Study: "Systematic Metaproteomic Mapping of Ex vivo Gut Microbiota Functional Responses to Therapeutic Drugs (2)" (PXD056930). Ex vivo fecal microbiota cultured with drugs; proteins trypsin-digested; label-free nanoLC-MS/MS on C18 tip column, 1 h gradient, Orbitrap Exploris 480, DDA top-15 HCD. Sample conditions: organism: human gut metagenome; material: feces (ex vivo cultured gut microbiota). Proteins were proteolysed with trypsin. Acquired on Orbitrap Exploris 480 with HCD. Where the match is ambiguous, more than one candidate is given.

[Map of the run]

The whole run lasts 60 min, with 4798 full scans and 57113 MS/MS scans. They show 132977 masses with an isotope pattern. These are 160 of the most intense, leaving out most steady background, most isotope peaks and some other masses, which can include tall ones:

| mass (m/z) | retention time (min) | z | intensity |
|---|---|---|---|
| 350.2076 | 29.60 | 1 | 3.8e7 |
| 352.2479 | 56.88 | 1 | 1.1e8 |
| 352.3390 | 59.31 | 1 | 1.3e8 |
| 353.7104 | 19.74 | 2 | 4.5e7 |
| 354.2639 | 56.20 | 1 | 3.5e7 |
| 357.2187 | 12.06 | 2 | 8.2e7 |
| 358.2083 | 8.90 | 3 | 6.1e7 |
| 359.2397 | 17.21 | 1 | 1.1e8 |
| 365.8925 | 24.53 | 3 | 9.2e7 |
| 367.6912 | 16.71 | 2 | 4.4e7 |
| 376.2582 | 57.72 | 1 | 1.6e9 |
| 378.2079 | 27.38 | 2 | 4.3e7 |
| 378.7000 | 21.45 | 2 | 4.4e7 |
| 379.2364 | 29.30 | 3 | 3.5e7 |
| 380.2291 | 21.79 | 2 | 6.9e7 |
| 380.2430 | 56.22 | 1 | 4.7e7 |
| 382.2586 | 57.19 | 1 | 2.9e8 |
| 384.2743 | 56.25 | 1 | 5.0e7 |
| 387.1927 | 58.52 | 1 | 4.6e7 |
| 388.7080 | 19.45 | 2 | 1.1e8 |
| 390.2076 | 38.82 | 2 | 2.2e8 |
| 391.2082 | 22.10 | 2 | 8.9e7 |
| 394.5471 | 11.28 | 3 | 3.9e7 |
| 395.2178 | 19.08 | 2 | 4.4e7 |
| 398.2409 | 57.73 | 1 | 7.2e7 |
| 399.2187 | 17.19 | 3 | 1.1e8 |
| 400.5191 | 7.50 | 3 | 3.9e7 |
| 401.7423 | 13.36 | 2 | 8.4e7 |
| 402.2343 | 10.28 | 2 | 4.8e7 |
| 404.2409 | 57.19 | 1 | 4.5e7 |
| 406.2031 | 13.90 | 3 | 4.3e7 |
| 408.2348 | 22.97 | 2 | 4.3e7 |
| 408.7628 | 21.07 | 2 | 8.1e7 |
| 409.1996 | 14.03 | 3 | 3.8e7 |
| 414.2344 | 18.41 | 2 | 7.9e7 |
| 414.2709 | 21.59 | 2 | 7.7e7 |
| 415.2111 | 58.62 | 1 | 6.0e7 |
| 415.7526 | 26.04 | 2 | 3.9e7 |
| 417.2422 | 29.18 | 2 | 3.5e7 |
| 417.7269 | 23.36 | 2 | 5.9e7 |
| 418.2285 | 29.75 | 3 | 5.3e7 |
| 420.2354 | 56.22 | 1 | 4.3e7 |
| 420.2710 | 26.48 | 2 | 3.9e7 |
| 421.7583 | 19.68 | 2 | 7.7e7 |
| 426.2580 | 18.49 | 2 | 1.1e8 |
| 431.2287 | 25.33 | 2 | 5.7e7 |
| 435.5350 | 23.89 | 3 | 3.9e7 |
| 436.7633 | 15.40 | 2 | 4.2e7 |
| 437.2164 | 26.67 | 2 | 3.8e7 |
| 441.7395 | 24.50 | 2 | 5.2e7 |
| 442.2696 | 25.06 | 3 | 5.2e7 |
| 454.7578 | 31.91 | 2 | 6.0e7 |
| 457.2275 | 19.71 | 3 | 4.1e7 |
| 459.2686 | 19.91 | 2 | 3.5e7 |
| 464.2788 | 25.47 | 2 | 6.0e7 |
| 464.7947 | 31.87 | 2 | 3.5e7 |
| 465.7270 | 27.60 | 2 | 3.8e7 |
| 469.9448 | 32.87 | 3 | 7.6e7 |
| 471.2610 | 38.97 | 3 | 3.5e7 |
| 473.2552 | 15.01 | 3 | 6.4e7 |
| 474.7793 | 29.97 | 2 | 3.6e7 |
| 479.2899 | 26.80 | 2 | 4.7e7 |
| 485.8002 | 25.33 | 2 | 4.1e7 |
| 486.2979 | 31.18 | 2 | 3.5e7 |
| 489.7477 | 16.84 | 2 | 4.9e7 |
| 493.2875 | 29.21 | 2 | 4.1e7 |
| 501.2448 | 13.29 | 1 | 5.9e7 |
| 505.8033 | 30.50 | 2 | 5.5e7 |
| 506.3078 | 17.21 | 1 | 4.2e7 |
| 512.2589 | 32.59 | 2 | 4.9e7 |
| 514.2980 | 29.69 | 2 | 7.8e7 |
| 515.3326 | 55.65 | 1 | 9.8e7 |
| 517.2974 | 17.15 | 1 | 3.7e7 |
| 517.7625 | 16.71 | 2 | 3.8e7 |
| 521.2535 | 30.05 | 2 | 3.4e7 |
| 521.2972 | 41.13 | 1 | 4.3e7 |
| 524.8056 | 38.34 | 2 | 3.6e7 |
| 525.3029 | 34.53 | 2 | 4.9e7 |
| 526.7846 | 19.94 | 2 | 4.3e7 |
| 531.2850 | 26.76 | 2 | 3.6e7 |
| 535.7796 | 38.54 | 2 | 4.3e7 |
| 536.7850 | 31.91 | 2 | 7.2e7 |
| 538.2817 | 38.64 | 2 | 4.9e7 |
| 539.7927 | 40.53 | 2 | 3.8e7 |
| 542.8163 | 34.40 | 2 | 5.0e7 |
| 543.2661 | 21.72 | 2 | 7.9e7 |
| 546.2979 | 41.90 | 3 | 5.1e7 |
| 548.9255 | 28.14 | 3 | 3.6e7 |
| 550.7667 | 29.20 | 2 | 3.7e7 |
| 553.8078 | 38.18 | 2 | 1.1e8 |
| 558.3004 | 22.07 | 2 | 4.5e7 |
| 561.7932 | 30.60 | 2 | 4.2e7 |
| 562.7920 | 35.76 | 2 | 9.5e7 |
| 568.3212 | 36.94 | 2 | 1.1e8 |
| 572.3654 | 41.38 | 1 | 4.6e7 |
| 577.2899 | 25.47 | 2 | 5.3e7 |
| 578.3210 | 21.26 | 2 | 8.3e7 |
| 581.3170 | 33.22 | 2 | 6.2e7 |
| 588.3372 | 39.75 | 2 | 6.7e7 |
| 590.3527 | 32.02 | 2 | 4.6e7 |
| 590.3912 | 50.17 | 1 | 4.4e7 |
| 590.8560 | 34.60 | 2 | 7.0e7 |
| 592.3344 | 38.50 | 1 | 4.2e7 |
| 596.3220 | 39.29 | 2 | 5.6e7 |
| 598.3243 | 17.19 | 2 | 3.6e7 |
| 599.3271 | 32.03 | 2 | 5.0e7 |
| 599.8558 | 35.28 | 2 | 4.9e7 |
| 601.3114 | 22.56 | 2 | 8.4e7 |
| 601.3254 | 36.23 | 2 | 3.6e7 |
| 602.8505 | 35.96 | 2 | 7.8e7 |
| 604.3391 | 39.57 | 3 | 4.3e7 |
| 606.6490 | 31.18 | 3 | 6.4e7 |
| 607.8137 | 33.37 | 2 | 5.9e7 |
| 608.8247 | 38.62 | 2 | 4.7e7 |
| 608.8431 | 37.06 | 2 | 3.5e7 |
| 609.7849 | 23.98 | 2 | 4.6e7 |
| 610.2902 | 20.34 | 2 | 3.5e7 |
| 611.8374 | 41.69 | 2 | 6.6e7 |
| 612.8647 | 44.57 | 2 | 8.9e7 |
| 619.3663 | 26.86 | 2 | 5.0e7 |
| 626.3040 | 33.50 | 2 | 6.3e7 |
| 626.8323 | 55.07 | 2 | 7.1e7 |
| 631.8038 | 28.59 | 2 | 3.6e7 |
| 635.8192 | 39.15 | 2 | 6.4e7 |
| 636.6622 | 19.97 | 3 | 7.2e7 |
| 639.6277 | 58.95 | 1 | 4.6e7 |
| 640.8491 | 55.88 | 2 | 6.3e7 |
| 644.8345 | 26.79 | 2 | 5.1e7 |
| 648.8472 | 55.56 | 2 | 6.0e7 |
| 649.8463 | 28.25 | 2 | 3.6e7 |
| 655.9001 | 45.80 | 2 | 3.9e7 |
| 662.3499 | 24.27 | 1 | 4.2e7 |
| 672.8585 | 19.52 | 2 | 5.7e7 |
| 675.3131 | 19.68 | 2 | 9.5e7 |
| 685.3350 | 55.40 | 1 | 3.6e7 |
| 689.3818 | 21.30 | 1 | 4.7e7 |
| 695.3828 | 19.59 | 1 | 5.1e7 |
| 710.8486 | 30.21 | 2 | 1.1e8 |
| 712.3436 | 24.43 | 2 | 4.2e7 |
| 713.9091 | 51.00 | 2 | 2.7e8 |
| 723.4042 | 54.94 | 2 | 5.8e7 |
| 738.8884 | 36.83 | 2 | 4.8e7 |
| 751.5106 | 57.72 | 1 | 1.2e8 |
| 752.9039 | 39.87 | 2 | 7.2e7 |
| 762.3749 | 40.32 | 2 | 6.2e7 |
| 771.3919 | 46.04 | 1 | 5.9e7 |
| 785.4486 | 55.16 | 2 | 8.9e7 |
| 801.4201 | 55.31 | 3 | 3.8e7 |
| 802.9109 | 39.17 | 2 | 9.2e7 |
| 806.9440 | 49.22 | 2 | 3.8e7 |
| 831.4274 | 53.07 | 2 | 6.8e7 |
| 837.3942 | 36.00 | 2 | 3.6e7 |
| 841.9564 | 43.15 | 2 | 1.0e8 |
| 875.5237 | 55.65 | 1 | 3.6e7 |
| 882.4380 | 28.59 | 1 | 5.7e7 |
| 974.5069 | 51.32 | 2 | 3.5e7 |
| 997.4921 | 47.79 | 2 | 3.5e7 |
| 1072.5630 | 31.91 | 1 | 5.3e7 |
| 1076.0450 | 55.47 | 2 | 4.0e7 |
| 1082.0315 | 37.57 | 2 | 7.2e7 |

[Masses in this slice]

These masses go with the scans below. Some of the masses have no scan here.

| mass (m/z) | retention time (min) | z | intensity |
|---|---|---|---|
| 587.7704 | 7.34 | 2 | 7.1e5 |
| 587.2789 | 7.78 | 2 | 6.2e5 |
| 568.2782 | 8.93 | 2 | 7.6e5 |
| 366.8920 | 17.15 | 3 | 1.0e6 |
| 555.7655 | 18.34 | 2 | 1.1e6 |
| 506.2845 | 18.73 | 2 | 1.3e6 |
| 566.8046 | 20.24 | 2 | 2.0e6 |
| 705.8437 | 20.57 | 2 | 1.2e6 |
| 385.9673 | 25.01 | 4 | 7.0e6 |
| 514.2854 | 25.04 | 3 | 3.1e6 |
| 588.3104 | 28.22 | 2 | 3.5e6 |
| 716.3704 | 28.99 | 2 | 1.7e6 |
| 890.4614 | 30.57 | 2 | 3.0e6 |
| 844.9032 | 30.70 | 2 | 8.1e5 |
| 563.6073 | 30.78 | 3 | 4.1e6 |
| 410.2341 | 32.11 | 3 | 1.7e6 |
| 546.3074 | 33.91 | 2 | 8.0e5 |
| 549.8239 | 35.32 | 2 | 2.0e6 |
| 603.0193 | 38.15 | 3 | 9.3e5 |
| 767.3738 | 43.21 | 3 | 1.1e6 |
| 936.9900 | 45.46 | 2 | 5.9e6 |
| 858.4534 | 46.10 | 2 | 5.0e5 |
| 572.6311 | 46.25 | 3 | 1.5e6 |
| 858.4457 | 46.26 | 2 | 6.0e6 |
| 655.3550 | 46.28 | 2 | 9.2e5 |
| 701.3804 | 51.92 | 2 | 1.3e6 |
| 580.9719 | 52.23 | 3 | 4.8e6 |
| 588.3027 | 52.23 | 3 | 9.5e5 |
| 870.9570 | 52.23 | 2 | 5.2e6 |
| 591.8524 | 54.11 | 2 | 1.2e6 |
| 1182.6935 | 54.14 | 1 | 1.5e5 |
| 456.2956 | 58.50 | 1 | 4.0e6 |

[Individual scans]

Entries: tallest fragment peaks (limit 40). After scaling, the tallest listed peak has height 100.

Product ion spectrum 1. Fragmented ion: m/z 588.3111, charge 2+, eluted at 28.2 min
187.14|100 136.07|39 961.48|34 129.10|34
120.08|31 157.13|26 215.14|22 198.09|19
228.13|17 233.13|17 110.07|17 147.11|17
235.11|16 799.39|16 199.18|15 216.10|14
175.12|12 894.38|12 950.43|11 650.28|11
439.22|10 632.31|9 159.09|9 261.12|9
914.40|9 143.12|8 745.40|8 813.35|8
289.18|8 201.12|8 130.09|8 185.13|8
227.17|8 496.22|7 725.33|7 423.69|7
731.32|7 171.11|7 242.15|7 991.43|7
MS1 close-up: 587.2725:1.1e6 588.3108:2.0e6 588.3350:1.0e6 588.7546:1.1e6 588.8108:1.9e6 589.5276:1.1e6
Identified fragments: 187.14 a2, 961.48 y9, 129.10 y1-H2O, 215.14 b2, 147.11 y1, 632.31 y6, 745.40 y7, 289.18 y3, 201.12 y2-NH3, 130.09 y1-NH3, 242.15 internal VAA
Candidate sequences:
- TISELEDVAAK: secure

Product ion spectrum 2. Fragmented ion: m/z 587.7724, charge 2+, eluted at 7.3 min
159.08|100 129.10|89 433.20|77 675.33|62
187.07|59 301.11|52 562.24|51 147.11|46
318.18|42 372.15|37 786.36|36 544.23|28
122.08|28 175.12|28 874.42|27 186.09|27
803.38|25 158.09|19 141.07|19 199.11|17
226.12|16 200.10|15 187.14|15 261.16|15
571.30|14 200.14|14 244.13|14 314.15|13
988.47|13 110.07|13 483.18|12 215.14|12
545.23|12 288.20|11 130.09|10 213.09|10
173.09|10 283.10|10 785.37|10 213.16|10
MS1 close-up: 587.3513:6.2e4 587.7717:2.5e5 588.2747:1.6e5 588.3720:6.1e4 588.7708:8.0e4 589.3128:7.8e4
Identified fragments: 159.08 a2, 129.10 y1-H2O, 433.20 y4, 675.33 y6, 187.07 b2, 301.11 b3, 562.24 y5, 147.11 y1, 318.18 y3, 372.15 b4, 786.36 y7-NH3, 544.23 y5-H2O, 874.42 y8, 186.09 internal AN, 803.38 y7, 158.09 internal AN-CO, 200.10 internal AQ, 261.16 y2, 244.13 y2-NH3, 314.15 internal NAQ, 988.47 y9, 483.18 b5-NH3, 130.09 y1-NH3, 283.10 b3-H2O, 785.37 y7-H2O
Candidate sequences:
- DANAQIEN(+0.98)GNK: secure

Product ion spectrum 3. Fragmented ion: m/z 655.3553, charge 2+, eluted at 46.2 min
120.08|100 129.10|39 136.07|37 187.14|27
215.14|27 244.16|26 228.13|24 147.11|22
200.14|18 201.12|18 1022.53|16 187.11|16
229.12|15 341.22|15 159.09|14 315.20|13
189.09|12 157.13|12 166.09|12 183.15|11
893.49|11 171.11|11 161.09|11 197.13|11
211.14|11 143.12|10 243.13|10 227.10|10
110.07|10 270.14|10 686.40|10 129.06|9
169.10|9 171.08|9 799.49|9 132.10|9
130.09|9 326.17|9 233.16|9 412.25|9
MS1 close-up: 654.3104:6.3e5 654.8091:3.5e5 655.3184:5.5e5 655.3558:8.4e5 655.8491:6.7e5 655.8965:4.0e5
Identified fragments: 129.10 y1-H2O, 136.07 imm. Y, 147.11 y1, 1022.53 y8, 189.09 b2, 893.49 y7, 161.09 a2, 270.14 b3-H2O, 171.08 b2-H2O, 130.09 y1-NH3
Candidate sequences:
- TSVEEIVELYK: favoured

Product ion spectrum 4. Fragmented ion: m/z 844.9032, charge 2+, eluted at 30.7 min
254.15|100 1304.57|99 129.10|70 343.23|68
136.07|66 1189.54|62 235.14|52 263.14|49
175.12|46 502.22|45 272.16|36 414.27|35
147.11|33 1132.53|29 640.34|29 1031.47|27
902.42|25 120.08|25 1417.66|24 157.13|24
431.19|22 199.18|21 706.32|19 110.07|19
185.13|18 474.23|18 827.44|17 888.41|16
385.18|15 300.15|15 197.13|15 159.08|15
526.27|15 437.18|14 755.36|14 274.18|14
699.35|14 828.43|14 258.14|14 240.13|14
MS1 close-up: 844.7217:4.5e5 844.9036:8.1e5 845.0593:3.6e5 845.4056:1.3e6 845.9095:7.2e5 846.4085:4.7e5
Identified fragments: 254.15 b3-H2O, 1304.57 y11, 136.07 imm. Y, 1189.54 y10, 175.12 y1, 272.16 b3, 1132.53 y9, 640.34 y5, 1031.47 y8, 902.42 y7, 120.08 imm. F, 1417.66 y12, 159.08 b2, 755.36 y6
Candidate sequences:
- GTLIDGTEFDSSYKR: probable

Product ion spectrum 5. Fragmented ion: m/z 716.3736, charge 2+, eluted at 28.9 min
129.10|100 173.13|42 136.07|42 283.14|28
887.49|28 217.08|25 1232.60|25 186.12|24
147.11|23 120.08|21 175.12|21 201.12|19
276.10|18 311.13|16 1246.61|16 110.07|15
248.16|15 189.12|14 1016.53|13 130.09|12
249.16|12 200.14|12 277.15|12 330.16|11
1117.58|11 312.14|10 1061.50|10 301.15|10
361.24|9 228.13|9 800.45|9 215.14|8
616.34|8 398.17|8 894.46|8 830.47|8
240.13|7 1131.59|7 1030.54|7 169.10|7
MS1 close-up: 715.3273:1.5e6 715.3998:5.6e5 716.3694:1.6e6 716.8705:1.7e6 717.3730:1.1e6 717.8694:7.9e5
Identified fragments: 129.10 y1-H2O, 136.07 imm. Y, 283.14 b3-H2O, 186.12 b2, 147.11 y1, 1246.61 y10, 248.16 y2, 130.09 y1-NH3, 301.15 b3, 361.24 y3, 800.45 y6, 1131.59 y9, 1030.54 y8, 169.10 b2-NH3
Candidate sequences:
- GKDTTEYYLLTK: secure

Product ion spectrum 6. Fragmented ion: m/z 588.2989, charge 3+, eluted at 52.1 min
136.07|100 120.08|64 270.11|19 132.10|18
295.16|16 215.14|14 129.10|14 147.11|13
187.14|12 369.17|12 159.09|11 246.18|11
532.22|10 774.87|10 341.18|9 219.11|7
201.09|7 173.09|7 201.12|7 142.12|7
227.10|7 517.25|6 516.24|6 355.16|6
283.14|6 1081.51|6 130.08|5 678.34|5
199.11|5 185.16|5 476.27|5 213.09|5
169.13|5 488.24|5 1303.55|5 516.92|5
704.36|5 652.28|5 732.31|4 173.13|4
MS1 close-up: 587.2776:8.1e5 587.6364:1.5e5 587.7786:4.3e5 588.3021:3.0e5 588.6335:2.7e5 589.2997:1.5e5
Identified fragments: 215.14 b2, 129.10 y1-H2O, 147.11 y1, 187.14 a2, 246.18 y2, 774.87 y14++, 517.25 y14+++ 13C, 1081.51 y10, 130.08 y1-NH3, 516.92 y14+++
Candidate sequences:
- LTPEQIAEAALQDDVK + a sodium ion in place of a proton (+21.982 Da) (site open): uncertain

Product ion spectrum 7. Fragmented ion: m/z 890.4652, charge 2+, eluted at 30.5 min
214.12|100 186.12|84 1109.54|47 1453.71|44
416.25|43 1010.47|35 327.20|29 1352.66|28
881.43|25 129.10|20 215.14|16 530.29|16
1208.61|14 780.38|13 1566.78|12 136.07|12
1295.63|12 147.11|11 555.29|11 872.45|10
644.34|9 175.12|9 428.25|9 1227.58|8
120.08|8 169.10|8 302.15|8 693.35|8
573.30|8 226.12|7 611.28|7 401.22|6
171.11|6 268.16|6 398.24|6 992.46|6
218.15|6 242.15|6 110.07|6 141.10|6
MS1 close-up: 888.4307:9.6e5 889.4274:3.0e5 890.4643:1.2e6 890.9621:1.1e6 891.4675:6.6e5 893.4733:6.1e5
Identified fragments: 214.12 b2, 186.12 a2, 1109.54 y10, 1453.71 y14, 416.25 y4, 1010.47 y9, 327.20 b3, 1352.66 y13, 881.43 y8, 129.10 y1-H2O, 530.29 y5, 1208.61 y11, 780.38 y7, 1566.78 y15, 136.07 imm. Y, 1295.63 y12, 147.11 y1, 428.25 b4, 693.35 y6, 398.24 y4-H2O, 992.46 y9-H2O, 218.15 y2
Candidate sequences:
- NVITGSVVETSYNPTAK: secure

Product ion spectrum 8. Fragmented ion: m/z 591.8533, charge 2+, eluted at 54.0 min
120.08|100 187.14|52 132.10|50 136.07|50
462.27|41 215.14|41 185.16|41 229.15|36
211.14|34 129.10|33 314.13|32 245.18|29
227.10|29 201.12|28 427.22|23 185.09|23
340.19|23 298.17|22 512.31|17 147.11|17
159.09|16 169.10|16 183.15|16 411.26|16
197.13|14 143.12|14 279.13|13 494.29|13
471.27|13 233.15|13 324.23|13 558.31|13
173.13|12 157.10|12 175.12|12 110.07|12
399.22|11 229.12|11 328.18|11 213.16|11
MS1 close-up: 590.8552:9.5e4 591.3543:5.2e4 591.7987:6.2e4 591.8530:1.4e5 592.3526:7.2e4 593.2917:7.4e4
Identified fragments: 187.14 a2, 132.10 y1, 215.14 b2, 314.13 internal SPE, 245.18 y2, 427.22 internal ISPE, 340.19 internal PEL, 298.17 internal ISP, 512.31 b5, 411.26 internal ISPL, 197.13 b2-H2O, 494.29 b5-H2O, 471.27 y4, 324.23 internal PLI, 558.31 y5, 399.22 b4
Candidate sequences:
- TISPLISPELL: secure

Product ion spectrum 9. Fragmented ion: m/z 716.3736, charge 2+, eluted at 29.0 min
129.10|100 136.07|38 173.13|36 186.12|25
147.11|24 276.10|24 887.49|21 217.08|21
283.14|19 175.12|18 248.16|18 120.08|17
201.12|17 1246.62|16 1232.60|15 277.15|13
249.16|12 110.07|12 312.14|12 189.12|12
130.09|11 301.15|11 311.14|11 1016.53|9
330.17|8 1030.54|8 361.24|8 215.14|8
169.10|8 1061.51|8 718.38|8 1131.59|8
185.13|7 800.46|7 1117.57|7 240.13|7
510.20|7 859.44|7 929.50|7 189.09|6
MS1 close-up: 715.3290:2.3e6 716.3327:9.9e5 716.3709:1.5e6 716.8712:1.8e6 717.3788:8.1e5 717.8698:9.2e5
The same precursor as scan 5 and at about the same time. The peaks in common include that scan's b3, y1, y2, y3, y6, y8, y9 and y10.
Identified fragments: 129.10 y1-H2O, 136.07 imm. Y, 186.12 b2, 147.11 y1, 283.14 b3-H2O, 248.16 y2, 1246.62 y10, 130.09 y1-NH3, 301.15 b3, 1030.54 y8, 361.24 y3, 169.10 b2-NH3, 1131.59 y9, 800.46 y6, 929.50 y7
Candidate sequences:
- GKDTTEYYLLTK: secure

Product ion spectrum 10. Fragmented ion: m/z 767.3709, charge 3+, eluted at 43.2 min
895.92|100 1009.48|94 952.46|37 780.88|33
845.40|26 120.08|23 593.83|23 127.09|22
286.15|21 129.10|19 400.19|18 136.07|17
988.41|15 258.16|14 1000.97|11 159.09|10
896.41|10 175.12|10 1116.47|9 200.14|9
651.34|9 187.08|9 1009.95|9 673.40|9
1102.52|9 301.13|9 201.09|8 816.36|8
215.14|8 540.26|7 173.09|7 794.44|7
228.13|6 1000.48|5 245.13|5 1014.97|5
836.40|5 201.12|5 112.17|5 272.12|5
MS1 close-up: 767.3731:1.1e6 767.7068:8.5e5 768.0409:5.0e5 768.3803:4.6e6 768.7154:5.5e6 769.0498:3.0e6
Identified fragments: 120.08 imm. F, 136.07 imm. Y, 988.41 y8, 175.12 y1, 1116.47 y9, 201.09 b2, 816.36 y6, 540.26 y4, 173.09 a2, 794.44 b8-H2O, 272.12 b3
Candidate sequences:
- EAALAKVEPFQQGDFEAMYR: probable

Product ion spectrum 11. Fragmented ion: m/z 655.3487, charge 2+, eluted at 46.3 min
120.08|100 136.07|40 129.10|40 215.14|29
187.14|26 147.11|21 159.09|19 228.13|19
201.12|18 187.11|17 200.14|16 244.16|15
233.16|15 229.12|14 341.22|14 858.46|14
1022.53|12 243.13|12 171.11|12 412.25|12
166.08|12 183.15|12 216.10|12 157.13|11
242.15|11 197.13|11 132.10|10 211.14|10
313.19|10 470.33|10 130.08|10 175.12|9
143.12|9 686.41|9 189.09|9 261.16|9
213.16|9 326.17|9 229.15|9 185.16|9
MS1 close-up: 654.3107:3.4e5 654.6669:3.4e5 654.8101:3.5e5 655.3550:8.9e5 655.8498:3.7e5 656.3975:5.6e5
Identified fragments: 136.07 imm. Y, 129.10 y1-H2O, 147.11 y1, 1022.53 y8, 130.08 y1-NH3, 189.09 b2
Candidate sequences:
- TSVEEIVELYK: uncertain

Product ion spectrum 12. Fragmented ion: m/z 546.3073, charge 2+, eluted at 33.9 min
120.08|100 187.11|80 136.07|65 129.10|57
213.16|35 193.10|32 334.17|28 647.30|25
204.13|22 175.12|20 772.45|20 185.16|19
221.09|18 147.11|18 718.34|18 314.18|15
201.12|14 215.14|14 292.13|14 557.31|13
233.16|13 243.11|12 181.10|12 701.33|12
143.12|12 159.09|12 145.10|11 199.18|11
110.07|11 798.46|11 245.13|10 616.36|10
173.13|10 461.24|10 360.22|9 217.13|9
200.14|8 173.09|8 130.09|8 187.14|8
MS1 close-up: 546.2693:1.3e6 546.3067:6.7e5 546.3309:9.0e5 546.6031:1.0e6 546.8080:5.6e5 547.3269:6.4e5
Identified fragments: 136.07 imm. Y, 129.10 y1-H2O, 193.10 a2, 772.45 y8, 221.09 b2, 147.11 y1, 201.12 y2-NH3, 616.36 y6, 200.14 y2-H2O, 130.09 y1-NH3
Candidate sequences:
- GYVGVLVDAAK: favoured

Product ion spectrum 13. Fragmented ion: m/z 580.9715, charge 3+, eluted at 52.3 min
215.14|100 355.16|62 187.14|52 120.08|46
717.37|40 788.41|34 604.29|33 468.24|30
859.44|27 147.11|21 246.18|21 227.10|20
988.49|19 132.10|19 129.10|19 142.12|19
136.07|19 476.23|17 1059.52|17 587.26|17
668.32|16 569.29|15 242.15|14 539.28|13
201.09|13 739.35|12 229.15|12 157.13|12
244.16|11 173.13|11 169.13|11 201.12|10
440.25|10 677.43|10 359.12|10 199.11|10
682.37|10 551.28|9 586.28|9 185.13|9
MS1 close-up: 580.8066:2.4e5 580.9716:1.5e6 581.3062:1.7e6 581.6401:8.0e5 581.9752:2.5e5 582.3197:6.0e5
Identified fragments: 215.14 b2, 355.16 internal PEQ, 187.14 a2, 717.37 y6, 788.41 y7, 604.29 y5, 468.24 internal PEQI, 859.44 y8, 147.11 y1, 246.18 y2, 227.10 internal PE, 988.49 y9, 129.10 y1-H2O, 476.23 y4, 1059.52 y10, 587.26 y5-NH3, 668.32 internal PEQIAE, 569.29 b5, 242.15 internal QI, 539.28 internal PEQIA, 201.09 internal AE, 229.15 y2-NH3, 157.13 internal IA-CO, 359.12 internal QDD, 199.11 internal TP, 682.37 b6, 551.28 b5-H2O, 586.28 y5-H2O, 185.13 internal IA
Candidate sequences:
- LTPEQIAEAALQDDVK: secure

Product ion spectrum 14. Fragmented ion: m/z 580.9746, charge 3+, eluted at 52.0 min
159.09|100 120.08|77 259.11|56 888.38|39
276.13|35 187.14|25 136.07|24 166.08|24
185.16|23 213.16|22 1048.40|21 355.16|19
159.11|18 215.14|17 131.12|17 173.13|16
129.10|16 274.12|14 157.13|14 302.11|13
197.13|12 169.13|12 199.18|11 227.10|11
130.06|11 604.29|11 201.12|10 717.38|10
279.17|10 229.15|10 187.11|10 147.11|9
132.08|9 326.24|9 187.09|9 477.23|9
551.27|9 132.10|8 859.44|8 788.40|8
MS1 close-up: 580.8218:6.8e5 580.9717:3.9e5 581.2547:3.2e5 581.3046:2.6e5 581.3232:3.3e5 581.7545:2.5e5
Same precursor as scan 13 and at about the same time. Recurring here: that scan's b2, y1, y5, y6, y7 and y8.
Identified fragments: 187.14 a2, 215.14 b2, 129.10 y1-H2O, 197.13 b2-H2O, 604.29 y5, 717.38 y6, 229.15 y2-NH3, 147.11 y1, 551.27 b5-H2O, 859.44 y8, 788.40 y7
Candidate sequences:
- LTPEQIAEAALQDDVK: probable

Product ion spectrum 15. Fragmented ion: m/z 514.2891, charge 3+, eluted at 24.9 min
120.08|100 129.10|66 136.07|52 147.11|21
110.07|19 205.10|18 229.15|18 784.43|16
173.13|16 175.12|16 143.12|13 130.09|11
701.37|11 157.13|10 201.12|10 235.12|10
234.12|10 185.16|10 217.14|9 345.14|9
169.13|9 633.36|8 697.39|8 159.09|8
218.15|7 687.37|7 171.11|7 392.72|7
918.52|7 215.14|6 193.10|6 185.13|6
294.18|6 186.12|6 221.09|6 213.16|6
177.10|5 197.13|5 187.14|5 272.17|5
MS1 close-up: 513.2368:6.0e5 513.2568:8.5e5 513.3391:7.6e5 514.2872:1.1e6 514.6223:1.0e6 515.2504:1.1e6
Identified fragments: 120.08 imm. F, 129.10 y1-H2O, 147.11 y1, 110.07 imm. H, 205.10 b2, 130.09 y1-NH3, 201.12 y2-NH3, 633.36 y12++, 697.39 y14++, 218.15 y2, 918.52 y9, 177.10 a2
Candidate sequences:
- FGAPHITKDGVTVAK: probable

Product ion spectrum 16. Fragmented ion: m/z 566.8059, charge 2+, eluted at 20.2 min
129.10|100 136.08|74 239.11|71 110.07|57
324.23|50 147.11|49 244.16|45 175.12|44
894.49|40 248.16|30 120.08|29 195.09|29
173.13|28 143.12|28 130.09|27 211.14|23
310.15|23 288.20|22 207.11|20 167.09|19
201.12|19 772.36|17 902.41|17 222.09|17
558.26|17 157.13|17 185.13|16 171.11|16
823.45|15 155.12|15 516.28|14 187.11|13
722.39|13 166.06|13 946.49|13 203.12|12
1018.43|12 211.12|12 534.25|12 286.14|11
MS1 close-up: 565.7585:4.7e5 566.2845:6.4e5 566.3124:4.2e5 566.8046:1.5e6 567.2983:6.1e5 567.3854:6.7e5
Identified fragments: 129.10 y1-H2O, 136.08 imm. Y, 239.11 b2, 110.07 imm. H, 147.11 y1, 894.49 y8, 248.16 y2, 130.09 y1-NH3, 310.15 b3, 772.36 b7, 823.45 y7, 516.28 y9++, 211.12 a2
Candidate sequences:
- THAIEGYITK: secure

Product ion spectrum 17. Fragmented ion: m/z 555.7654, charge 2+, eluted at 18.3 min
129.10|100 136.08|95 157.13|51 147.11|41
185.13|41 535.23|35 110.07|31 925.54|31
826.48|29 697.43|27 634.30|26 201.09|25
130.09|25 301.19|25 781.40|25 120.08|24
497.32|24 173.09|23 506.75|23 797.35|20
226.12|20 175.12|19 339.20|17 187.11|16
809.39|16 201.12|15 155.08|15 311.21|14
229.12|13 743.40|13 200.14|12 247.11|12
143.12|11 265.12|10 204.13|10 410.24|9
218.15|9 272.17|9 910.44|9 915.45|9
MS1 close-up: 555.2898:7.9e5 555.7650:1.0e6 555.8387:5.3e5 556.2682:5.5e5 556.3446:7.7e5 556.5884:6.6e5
Identified fragments: 129.10 y1-H2O, 136.08 imm. Y, 147.11 y1, 535.23 y5, 634.30 y6, 201.09 b2, 130.09 y1-NH3, 173.09 a2, 797.35 y7, 910.44 y8
Candidate sequences:
- EALYVGC(+57.02)GNK: secure

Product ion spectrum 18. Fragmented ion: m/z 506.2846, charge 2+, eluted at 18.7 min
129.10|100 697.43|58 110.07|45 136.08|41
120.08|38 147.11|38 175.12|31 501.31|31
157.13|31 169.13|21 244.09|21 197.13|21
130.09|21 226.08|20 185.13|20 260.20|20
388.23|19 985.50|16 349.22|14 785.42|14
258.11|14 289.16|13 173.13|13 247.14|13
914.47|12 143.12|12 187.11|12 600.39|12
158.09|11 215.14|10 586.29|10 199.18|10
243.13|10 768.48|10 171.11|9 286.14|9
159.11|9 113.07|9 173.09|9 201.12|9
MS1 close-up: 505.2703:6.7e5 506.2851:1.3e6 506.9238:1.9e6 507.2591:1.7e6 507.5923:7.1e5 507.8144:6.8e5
Identified fragments: 697.43 y7, 175.12 y1, 501.31 y5, 244.09 b2, 226.08 b2-H2O, 388.23 y4, 349.22 y7++, 289.16 y3, 158.09 y1-NH3, 768.48 y8
Candidate sequences:
- ENAPVIVGGR: secure

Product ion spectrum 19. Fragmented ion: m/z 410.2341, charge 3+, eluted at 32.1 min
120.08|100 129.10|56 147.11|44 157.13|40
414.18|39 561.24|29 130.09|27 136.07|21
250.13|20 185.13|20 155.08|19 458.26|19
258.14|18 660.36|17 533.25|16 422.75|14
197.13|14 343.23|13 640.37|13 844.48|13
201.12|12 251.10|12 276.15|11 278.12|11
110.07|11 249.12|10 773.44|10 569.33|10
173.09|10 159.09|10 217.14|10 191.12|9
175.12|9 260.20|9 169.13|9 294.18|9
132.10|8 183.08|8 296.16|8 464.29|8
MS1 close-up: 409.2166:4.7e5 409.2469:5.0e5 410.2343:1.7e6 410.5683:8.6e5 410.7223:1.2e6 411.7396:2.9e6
Identified fragments: 129.10 y1-H2O, 147.11 y1, 130.09 y1-NH3, 458.26 y8++, 660.36 y5, 422.75 y7++, 844.48 y7, 773.44 y6, 173.09 a2, 260.20 y2, 183.08 b2-H2O, 296.16 b3-H2O
Candidate sequences:
- EAIAALDERLK: secure

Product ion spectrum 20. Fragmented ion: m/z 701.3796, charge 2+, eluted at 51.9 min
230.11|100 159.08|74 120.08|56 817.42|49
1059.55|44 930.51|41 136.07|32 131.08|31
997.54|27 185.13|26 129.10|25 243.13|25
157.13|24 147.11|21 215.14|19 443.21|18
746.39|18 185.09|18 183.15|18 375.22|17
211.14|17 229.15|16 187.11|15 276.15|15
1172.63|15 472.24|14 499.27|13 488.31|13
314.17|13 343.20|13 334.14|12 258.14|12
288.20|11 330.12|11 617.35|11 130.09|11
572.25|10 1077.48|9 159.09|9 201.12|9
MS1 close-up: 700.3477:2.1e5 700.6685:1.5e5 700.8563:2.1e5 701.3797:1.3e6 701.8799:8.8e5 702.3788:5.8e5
Identified fragments: 230.11 b3, 159.08 b2, 817.42 y7, 930.51 y8, 131.08 a2, 1172.63 y10, 472.24 b5, 314.17 internal AEL
Candidate sequences:
- ASAELIEEEVAKL: uncertain
- ASALEIEEEVAKL: outside chance

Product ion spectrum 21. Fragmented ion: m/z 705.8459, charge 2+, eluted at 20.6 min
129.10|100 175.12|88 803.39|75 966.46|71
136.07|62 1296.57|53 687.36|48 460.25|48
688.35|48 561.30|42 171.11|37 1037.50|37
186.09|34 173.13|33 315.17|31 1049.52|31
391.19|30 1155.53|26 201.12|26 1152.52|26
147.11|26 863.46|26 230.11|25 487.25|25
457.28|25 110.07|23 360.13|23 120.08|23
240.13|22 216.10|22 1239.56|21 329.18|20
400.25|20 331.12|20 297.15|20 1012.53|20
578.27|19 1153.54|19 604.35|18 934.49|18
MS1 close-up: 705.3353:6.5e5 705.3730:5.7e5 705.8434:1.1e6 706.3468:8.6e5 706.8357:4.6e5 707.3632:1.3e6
Identified fragments: 1049.52 b10, 863.46 b8, 230.11 y2-H2O, 457.28 b4, 120.08 imm. F, 604.35 b5, 934.49 b9
Candidate sequences:
- KSQIFSTAADNQT: probable

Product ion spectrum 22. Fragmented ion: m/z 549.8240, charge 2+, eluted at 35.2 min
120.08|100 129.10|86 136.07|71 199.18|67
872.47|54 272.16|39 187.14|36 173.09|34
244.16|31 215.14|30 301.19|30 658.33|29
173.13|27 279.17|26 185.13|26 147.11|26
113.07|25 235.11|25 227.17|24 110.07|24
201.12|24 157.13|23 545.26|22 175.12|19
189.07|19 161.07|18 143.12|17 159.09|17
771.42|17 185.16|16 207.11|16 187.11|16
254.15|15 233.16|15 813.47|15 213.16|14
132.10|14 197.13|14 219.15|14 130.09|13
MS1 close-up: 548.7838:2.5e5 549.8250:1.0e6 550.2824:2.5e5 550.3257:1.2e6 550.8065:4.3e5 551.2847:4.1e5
Identified fragments: 129.10 y1-H2O, 199.18 a2, 872.47 y8, 244.16 y2, 301.19 y3, 658.33 y6, 147.11 y1, 227.17 b2, 545.26 y5, 771.42 y7, 130.09 y1-NH3
Candidate sequences:
- LLTLIEDGPK: secure

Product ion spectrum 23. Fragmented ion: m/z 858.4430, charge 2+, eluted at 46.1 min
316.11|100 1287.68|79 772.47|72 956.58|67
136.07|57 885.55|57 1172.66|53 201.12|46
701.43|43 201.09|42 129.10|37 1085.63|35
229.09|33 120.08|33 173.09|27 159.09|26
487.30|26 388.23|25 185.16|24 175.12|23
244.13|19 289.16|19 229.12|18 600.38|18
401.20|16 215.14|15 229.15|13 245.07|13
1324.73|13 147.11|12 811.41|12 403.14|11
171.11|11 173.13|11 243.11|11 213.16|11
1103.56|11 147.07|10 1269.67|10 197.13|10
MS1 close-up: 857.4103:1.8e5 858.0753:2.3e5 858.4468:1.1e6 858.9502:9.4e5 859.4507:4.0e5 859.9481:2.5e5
Identified fragments: 316.11 b3, 1287.68 y12, 772.47 y7, 956.58 y9, 885.55 y8, 1172.66 y11, 201.12 internal DI-CO, 701.43 y6, 201.09 b2, 1085.63 y10, 173.09 a2, 487.30 y4, 388.23 y3, 185.16 internal LV-CO, 175.12 y1, 289.16 y2, 229.12 internal DI, 600.38 y5, 401.20 internal SEAL, 215.14 internal TL, 245.07 internal ED, 403.14 internal DSEA, 213.16 internal LV, 1269.67 y12-H2O, 197.13 internal TL-H2O
Candidate sequences:
- AEDIDSEALATLVVNR: secure

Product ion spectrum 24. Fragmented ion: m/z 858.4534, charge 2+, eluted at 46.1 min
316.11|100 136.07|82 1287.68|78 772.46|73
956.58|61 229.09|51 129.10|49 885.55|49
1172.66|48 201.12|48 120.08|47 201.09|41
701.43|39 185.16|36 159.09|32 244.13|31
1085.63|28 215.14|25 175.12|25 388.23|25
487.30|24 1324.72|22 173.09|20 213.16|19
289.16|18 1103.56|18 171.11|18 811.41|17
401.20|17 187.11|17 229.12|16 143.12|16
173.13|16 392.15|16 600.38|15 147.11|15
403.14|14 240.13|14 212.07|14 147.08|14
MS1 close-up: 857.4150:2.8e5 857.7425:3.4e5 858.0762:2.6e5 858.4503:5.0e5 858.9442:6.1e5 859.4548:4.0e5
The same precursor as scan 23 and at about the same time. The peaks in common include scan 23's y5, y6, y7, y8, y9, y10, y11 and y12.
Identified fragments: 316.11 b3, 1287.68 y12, 772.46 y7, 956.58 y9, 885.55 y8, 1172.66 y11, 201.12 internal DI-CO, 201.09 b2, 701.43 y6, 185.16 internal LV-CO, 1085.63 y10, 215.14 internal TL, 175.12 y1, 388.23 y3, 487.30 y4, 173.09 a2, 213.16 internal LV, 289.16 y2, 401.20 internal SEAL, 229.12 internal DI, 600.38 y5, 403.14 internal DSEA
Candidate sequences:
- AEDIDSEALATLVVNR: probable

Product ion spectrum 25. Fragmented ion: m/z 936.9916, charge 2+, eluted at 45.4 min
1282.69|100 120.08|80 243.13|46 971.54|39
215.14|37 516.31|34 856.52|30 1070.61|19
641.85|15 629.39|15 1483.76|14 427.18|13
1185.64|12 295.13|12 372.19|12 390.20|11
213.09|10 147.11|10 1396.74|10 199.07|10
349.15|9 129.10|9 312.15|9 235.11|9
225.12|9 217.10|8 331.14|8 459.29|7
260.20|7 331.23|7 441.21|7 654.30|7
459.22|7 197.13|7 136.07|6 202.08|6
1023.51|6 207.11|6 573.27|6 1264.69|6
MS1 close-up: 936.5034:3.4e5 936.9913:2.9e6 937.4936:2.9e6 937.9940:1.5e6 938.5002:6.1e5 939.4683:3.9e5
Identified fragments: 1282.69 y14, 120.08 imm. F, 243.13 b2, 971.54 y11, 215.14 a2, 516.31 y6, 856.52 y10, 1070.61 y12, 641.85 y14++, 629.39 y7, 1483.76 y16, 427.18 internal PDVD, 1185.64 y13, 372.19 b3-H2O, 390.20 b3, 213.09 internal PD, 147.11 y1, 1396.74 y15, 349.15 internal FSN, 129.10 y1-H2O, 312.15 internal PDV, 235.11 internal FS, 225.12 b2-H2O, 217.10 internal FS-H2O, 331.14 internal FSN-H2O, 459.29 y5, 260.20 y2, 331.23 y3, 459.22 b4-H2O, 202.08 internal SN, 207.11 internal FS-CO, 573.27 b5-H2O, 1264.69 y14-H2O
Candidate sequences:
- ELFSNPDVDGGLIGGAALK: secure

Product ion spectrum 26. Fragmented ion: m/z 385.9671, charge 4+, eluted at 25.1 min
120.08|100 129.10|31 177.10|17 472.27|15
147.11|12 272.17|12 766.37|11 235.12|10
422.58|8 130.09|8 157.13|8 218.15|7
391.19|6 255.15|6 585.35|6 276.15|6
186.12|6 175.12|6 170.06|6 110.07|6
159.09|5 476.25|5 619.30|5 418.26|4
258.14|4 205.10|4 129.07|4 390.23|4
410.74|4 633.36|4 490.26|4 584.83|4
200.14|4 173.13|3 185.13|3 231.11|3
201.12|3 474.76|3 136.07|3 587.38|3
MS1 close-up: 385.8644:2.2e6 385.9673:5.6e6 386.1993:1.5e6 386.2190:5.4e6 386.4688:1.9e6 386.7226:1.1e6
Same neutral mass as scan 15, at another charge and at about the same time. Recurring here: that scan's b2, y1, y2 and y12++.
Identified fragments: 120.08 imm. F, 129.10 y1-H2O, 177.10 a2, 147.11 y1, 235.12 internal PH, 422.58 y12+++, 130.09 y1-NH3, 218.15 y2, 110.07 imm. H, 418.26 y4, 258.14 internal GVT, 205.10 b2, 129.07 internal GA, 390.23 y11+++, 633.36 y12++, 584.83 y11++, 201.12 y2-NH3
Candidate sequences:
- FGAPHITKDGVTVAK: probable

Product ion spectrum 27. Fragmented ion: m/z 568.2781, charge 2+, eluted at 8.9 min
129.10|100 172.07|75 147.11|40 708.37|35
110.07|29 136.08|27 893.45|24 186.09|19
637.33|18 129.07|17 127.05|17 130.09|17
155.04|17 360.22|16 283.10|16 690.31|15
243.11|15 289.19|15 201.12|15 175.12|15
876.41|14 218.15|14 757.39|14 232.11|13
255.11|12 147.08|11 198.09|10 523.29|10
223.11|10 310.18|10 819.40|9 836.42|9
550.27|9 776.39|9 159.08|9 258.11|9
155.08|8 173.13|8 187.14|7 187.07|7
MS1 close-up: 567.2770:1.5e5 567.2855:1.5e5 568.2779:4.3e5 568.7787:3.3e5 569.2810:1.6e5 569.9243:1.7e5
Identified fragments: 129.10 y1-H2O, 172.07 b2, 147.11 y1, 708.37 y7, 136.08 imm. Y, 893.45 y9, 186.09 internal NA, 637.33 y6, 129.07 internal AG, 130.09 y1-NH3, 155.04 b2-NH3, 360.22 y4, 283.10 b4-NH3, 243.11 b3, 289.19 y3, 201.12 y2-NH3, 218.15 y2, 523.29 y5, 819.40 y8-NH3, 836.42 y8
Candidate sequences:
- GNAGQANYAAAK: secure

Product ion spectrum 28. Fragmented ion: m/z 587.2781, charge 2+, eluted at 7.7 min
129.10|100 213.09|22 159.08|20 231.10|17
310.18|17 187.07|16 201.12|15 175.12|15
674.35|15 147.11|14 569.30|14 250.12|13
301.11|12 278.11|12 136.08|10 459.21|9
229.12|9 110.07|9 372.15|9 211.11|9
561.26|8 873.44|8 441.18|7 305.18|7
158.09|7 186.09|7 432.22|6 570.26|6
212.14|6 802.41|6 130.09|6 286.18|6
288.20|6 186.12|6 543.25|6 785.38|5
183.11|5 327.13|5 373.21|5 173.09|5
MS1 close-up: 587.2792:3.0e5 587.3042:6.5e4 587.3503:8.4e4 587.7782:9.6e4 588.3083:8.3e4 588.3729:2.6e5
Compared with scan 2, this peptide measures about 0.99 Da lighter. Shared peaks include that scan's b2, b3, b4 and y1. Shifted by that mass: scan 2's y4 to 432.22, y5 to 561.26, y6 to 674.35, y7 to 802.41, y8 to 873.44.
Identified fragments: 129.10 y1-H2O, 159.08 a2, 187.07 b2, 674.35 y6, 147.11 y1, 301.11 b3, 372.15 b4, 561.26 y5, 873.44 y8, 432.22 y4, 802.41 y7, 130.09 y1-NH3, 543.25 y5-H2O, 785.38 y7-NH3
Candidate sequences:
- DANAQIENGNK: secure

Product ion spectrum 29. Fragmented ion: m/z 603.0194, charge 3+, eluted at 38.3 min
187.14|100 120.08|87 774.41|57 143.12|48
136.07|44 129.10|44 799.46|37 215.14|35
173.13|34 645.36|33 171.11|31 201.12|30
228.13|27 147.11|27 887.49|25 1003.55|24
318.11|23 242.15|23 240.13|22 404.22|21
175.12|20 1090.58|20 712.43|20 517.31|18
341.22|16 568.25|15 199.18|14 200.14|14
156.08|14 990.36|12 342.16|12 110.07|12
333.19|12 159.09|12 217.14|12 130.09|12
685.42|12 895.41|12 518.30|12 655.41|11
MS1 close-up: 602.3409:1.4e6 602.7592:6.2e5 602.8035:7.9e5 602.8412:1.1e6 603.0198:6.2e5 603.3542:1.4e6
Identified fragments: 143.12 a2, 129.10 y1-H2O, 171.11 b2, 201.12 y2-NH3, 147.11 y1, 242.15 b3, 200.14 y2-H2O, 130.09 y1-NH3, 518.30 y5
Candidate sequences:
- AVAAVNGPIAQALIGKDAK: outside chance
- AVAAVNGPIAQAILGKDAK: outside chance

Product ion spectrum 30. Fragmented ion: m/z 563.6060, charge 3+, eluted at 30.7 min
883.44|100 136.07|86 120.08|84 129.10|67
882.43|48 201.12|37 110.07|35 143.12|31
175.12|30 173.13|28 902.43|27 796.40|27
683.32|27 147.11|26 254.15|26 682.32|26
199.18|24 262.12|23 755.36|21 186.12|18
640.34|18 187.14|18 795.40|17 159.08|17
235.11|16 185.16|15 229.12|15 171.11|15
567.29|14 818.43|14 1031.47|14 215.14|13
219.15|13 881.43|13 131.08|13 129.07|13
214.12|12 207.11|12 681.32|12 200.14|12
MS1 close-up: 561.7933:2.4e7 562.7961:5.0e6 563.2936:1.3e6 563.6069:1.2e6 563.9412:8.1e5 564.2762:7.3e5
Same neutral mass as scan 4, at another charge and at about the same time. Shared peaks include scan 4's b2, y1, y5, y6, y7 and y8.
Identified fragments: 136.07 imm. Y, 120.08 imm. F, 175.12 y1, 902.43 y7, 254.15 b3-H2O, 755.36 y6, 640.34 y5, 159.08 b2, 1031.47 y8, 131.08 a2
Candidate sequences:
- GTLIDGTEFDSSYKR: probable

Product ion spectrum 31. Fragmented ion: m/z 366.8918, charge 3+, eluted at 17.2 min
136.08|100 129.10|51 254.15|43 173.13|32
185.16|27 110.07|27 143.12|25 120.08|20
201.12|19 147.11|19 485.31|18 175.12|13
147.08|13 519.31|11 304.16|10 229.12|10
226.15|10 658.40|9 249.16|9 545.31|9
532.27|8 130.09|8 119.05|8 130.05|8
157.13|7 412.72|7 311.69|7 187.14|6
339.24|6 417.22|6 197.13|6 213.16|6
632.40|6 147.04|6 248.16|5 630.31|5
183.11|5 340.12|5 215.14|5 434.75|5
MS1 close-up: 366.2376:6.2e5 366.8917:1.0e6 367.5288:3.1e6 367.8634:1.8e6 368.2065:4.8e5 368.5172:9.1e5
Identified fragments: 185.16 a2, 175.12 y1, 658.40 y5, 545.31 y4, 417.22 y3, 213.16 b2, 434.75 y7-H2O++
Candidate sequences:
- IVEVLKQNR: probable

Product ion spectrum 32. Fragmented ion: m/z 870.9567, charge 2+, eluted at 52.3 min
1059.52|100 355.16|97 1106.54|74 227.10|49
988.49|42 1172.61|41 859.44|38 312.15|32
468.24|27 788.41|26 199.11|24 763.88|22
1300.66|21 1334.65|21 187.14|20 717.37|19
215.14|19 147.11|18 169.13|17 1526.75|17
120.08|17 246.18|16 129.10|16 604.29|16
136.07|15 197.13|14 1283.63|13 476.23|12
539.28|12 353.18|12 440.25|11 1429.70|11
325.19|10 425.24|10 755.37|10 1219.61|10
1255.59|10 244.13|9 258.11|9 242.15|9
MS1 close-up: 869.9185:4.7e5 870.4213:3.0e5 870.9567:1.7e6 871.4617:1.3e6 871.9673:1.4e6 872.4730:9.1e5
Same neutral mass as scan 14, at another charge and at about the same time. Shared peaks include that scan's b2, y1, y5, y6, y7 and y8.
Identified fragments: 1059.52 y10, 355.16 internal PEQ, 227.10 internal PE, 988.49 y9, 1172.61 y11, 859.44 y8, 468.24 internal PEQI, 788.41 y7, 199.11 internal TP, 763.88 y14++, 1300.66 y12, 187.14 a2, 717.37 y6, 215.14 b2, 147.11 y1, 1526.75 y14, 246.18 y2, 129.10 y1-H2O, 604.29 y5, 197.13 b2-H2O, 1283.63 y12-NH3, 476.23 y4, 539.28 internal PEQIA, 1429.70 y13, 755.37 y14-NH3++, 258.11 internal EQ, 242.15 internal QI
Candidate sequences:
- LTPEQIAEAALQDDVK: secure

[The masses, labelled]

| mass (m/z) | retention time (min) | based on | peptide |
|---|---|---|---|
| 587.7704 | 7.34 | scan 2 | DANAQIEN(+0.98)GNK |
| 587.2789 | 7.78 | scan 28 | DANAQIENGNK |
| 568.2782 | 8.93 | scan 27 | GNAGQANYAAAK |
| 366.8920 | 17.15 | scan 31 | IVEVLKQNR |
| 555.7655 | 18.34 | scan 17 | EALYVGC(+57.02)GNK |
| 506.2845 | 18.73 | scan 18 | ENAPVIVGGR |
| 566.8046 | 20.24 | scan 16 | THAIEGYITK |
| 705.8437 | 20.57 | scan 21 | KSQIFSTAADNQT |
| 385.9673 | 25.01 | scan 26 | FGAPHITKDGVTVAK |
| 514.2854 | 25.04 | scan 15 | FGAPHITKDGVTVAK |
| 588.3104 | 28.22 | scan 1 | TISELEDVAAK |
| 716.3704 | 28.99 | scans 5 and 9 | GKDTTEYYLLTK |
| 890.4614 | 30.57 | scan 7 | NVITGSVVETSYNPTAK |
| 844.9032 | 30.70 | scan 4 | GTLIDGTEFDSSYKR |
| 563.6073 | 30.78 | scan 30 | GTLIDGTEFDSSYKR |
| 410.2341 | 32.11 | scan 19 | EAIAALDERLK |
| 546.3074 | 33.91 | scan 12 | GYVGVLVDAAK (uncertain) |
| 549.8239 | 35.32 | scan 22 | LLTLIEDGPK |
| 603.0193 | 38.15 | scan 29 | AVAAVNGPIAQALIGKDAK (only a guess) |
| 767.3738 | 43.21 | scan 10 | EAALAKVEPFQQGDFEAMYR |
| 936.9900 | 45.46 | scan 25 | ELFSNPDVDGGLIGGAALK |
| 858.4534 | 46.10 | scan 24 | AEDIDSEALATLVVNR |
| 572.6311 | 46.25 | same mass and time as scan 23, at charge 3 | AEDIDSEALATLVVNR |
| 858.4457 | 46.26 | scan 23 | AEDIDSEALATLVVNR |
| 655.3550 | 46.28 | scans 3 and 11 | TSVEEIVELYK (uncertain) |
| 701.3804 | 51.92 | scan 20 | ASAELIEEEVAKL (only a guess) |
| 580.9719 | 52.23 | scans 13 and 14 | LTPEQIAEAALQDDVK |
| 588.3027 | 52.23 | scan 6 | LTPEQIAEAALQDDVK with a sodium ion in place of a proton (+21.982 Da) (unlocalised) (only a guess) |
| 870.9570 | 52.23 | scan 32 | LTPEQIAEAALQDDVK |
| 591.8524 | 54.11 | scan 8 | TISPLISPELL |
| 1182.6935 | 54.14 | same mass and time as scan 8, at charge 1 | TISPLISPELL |
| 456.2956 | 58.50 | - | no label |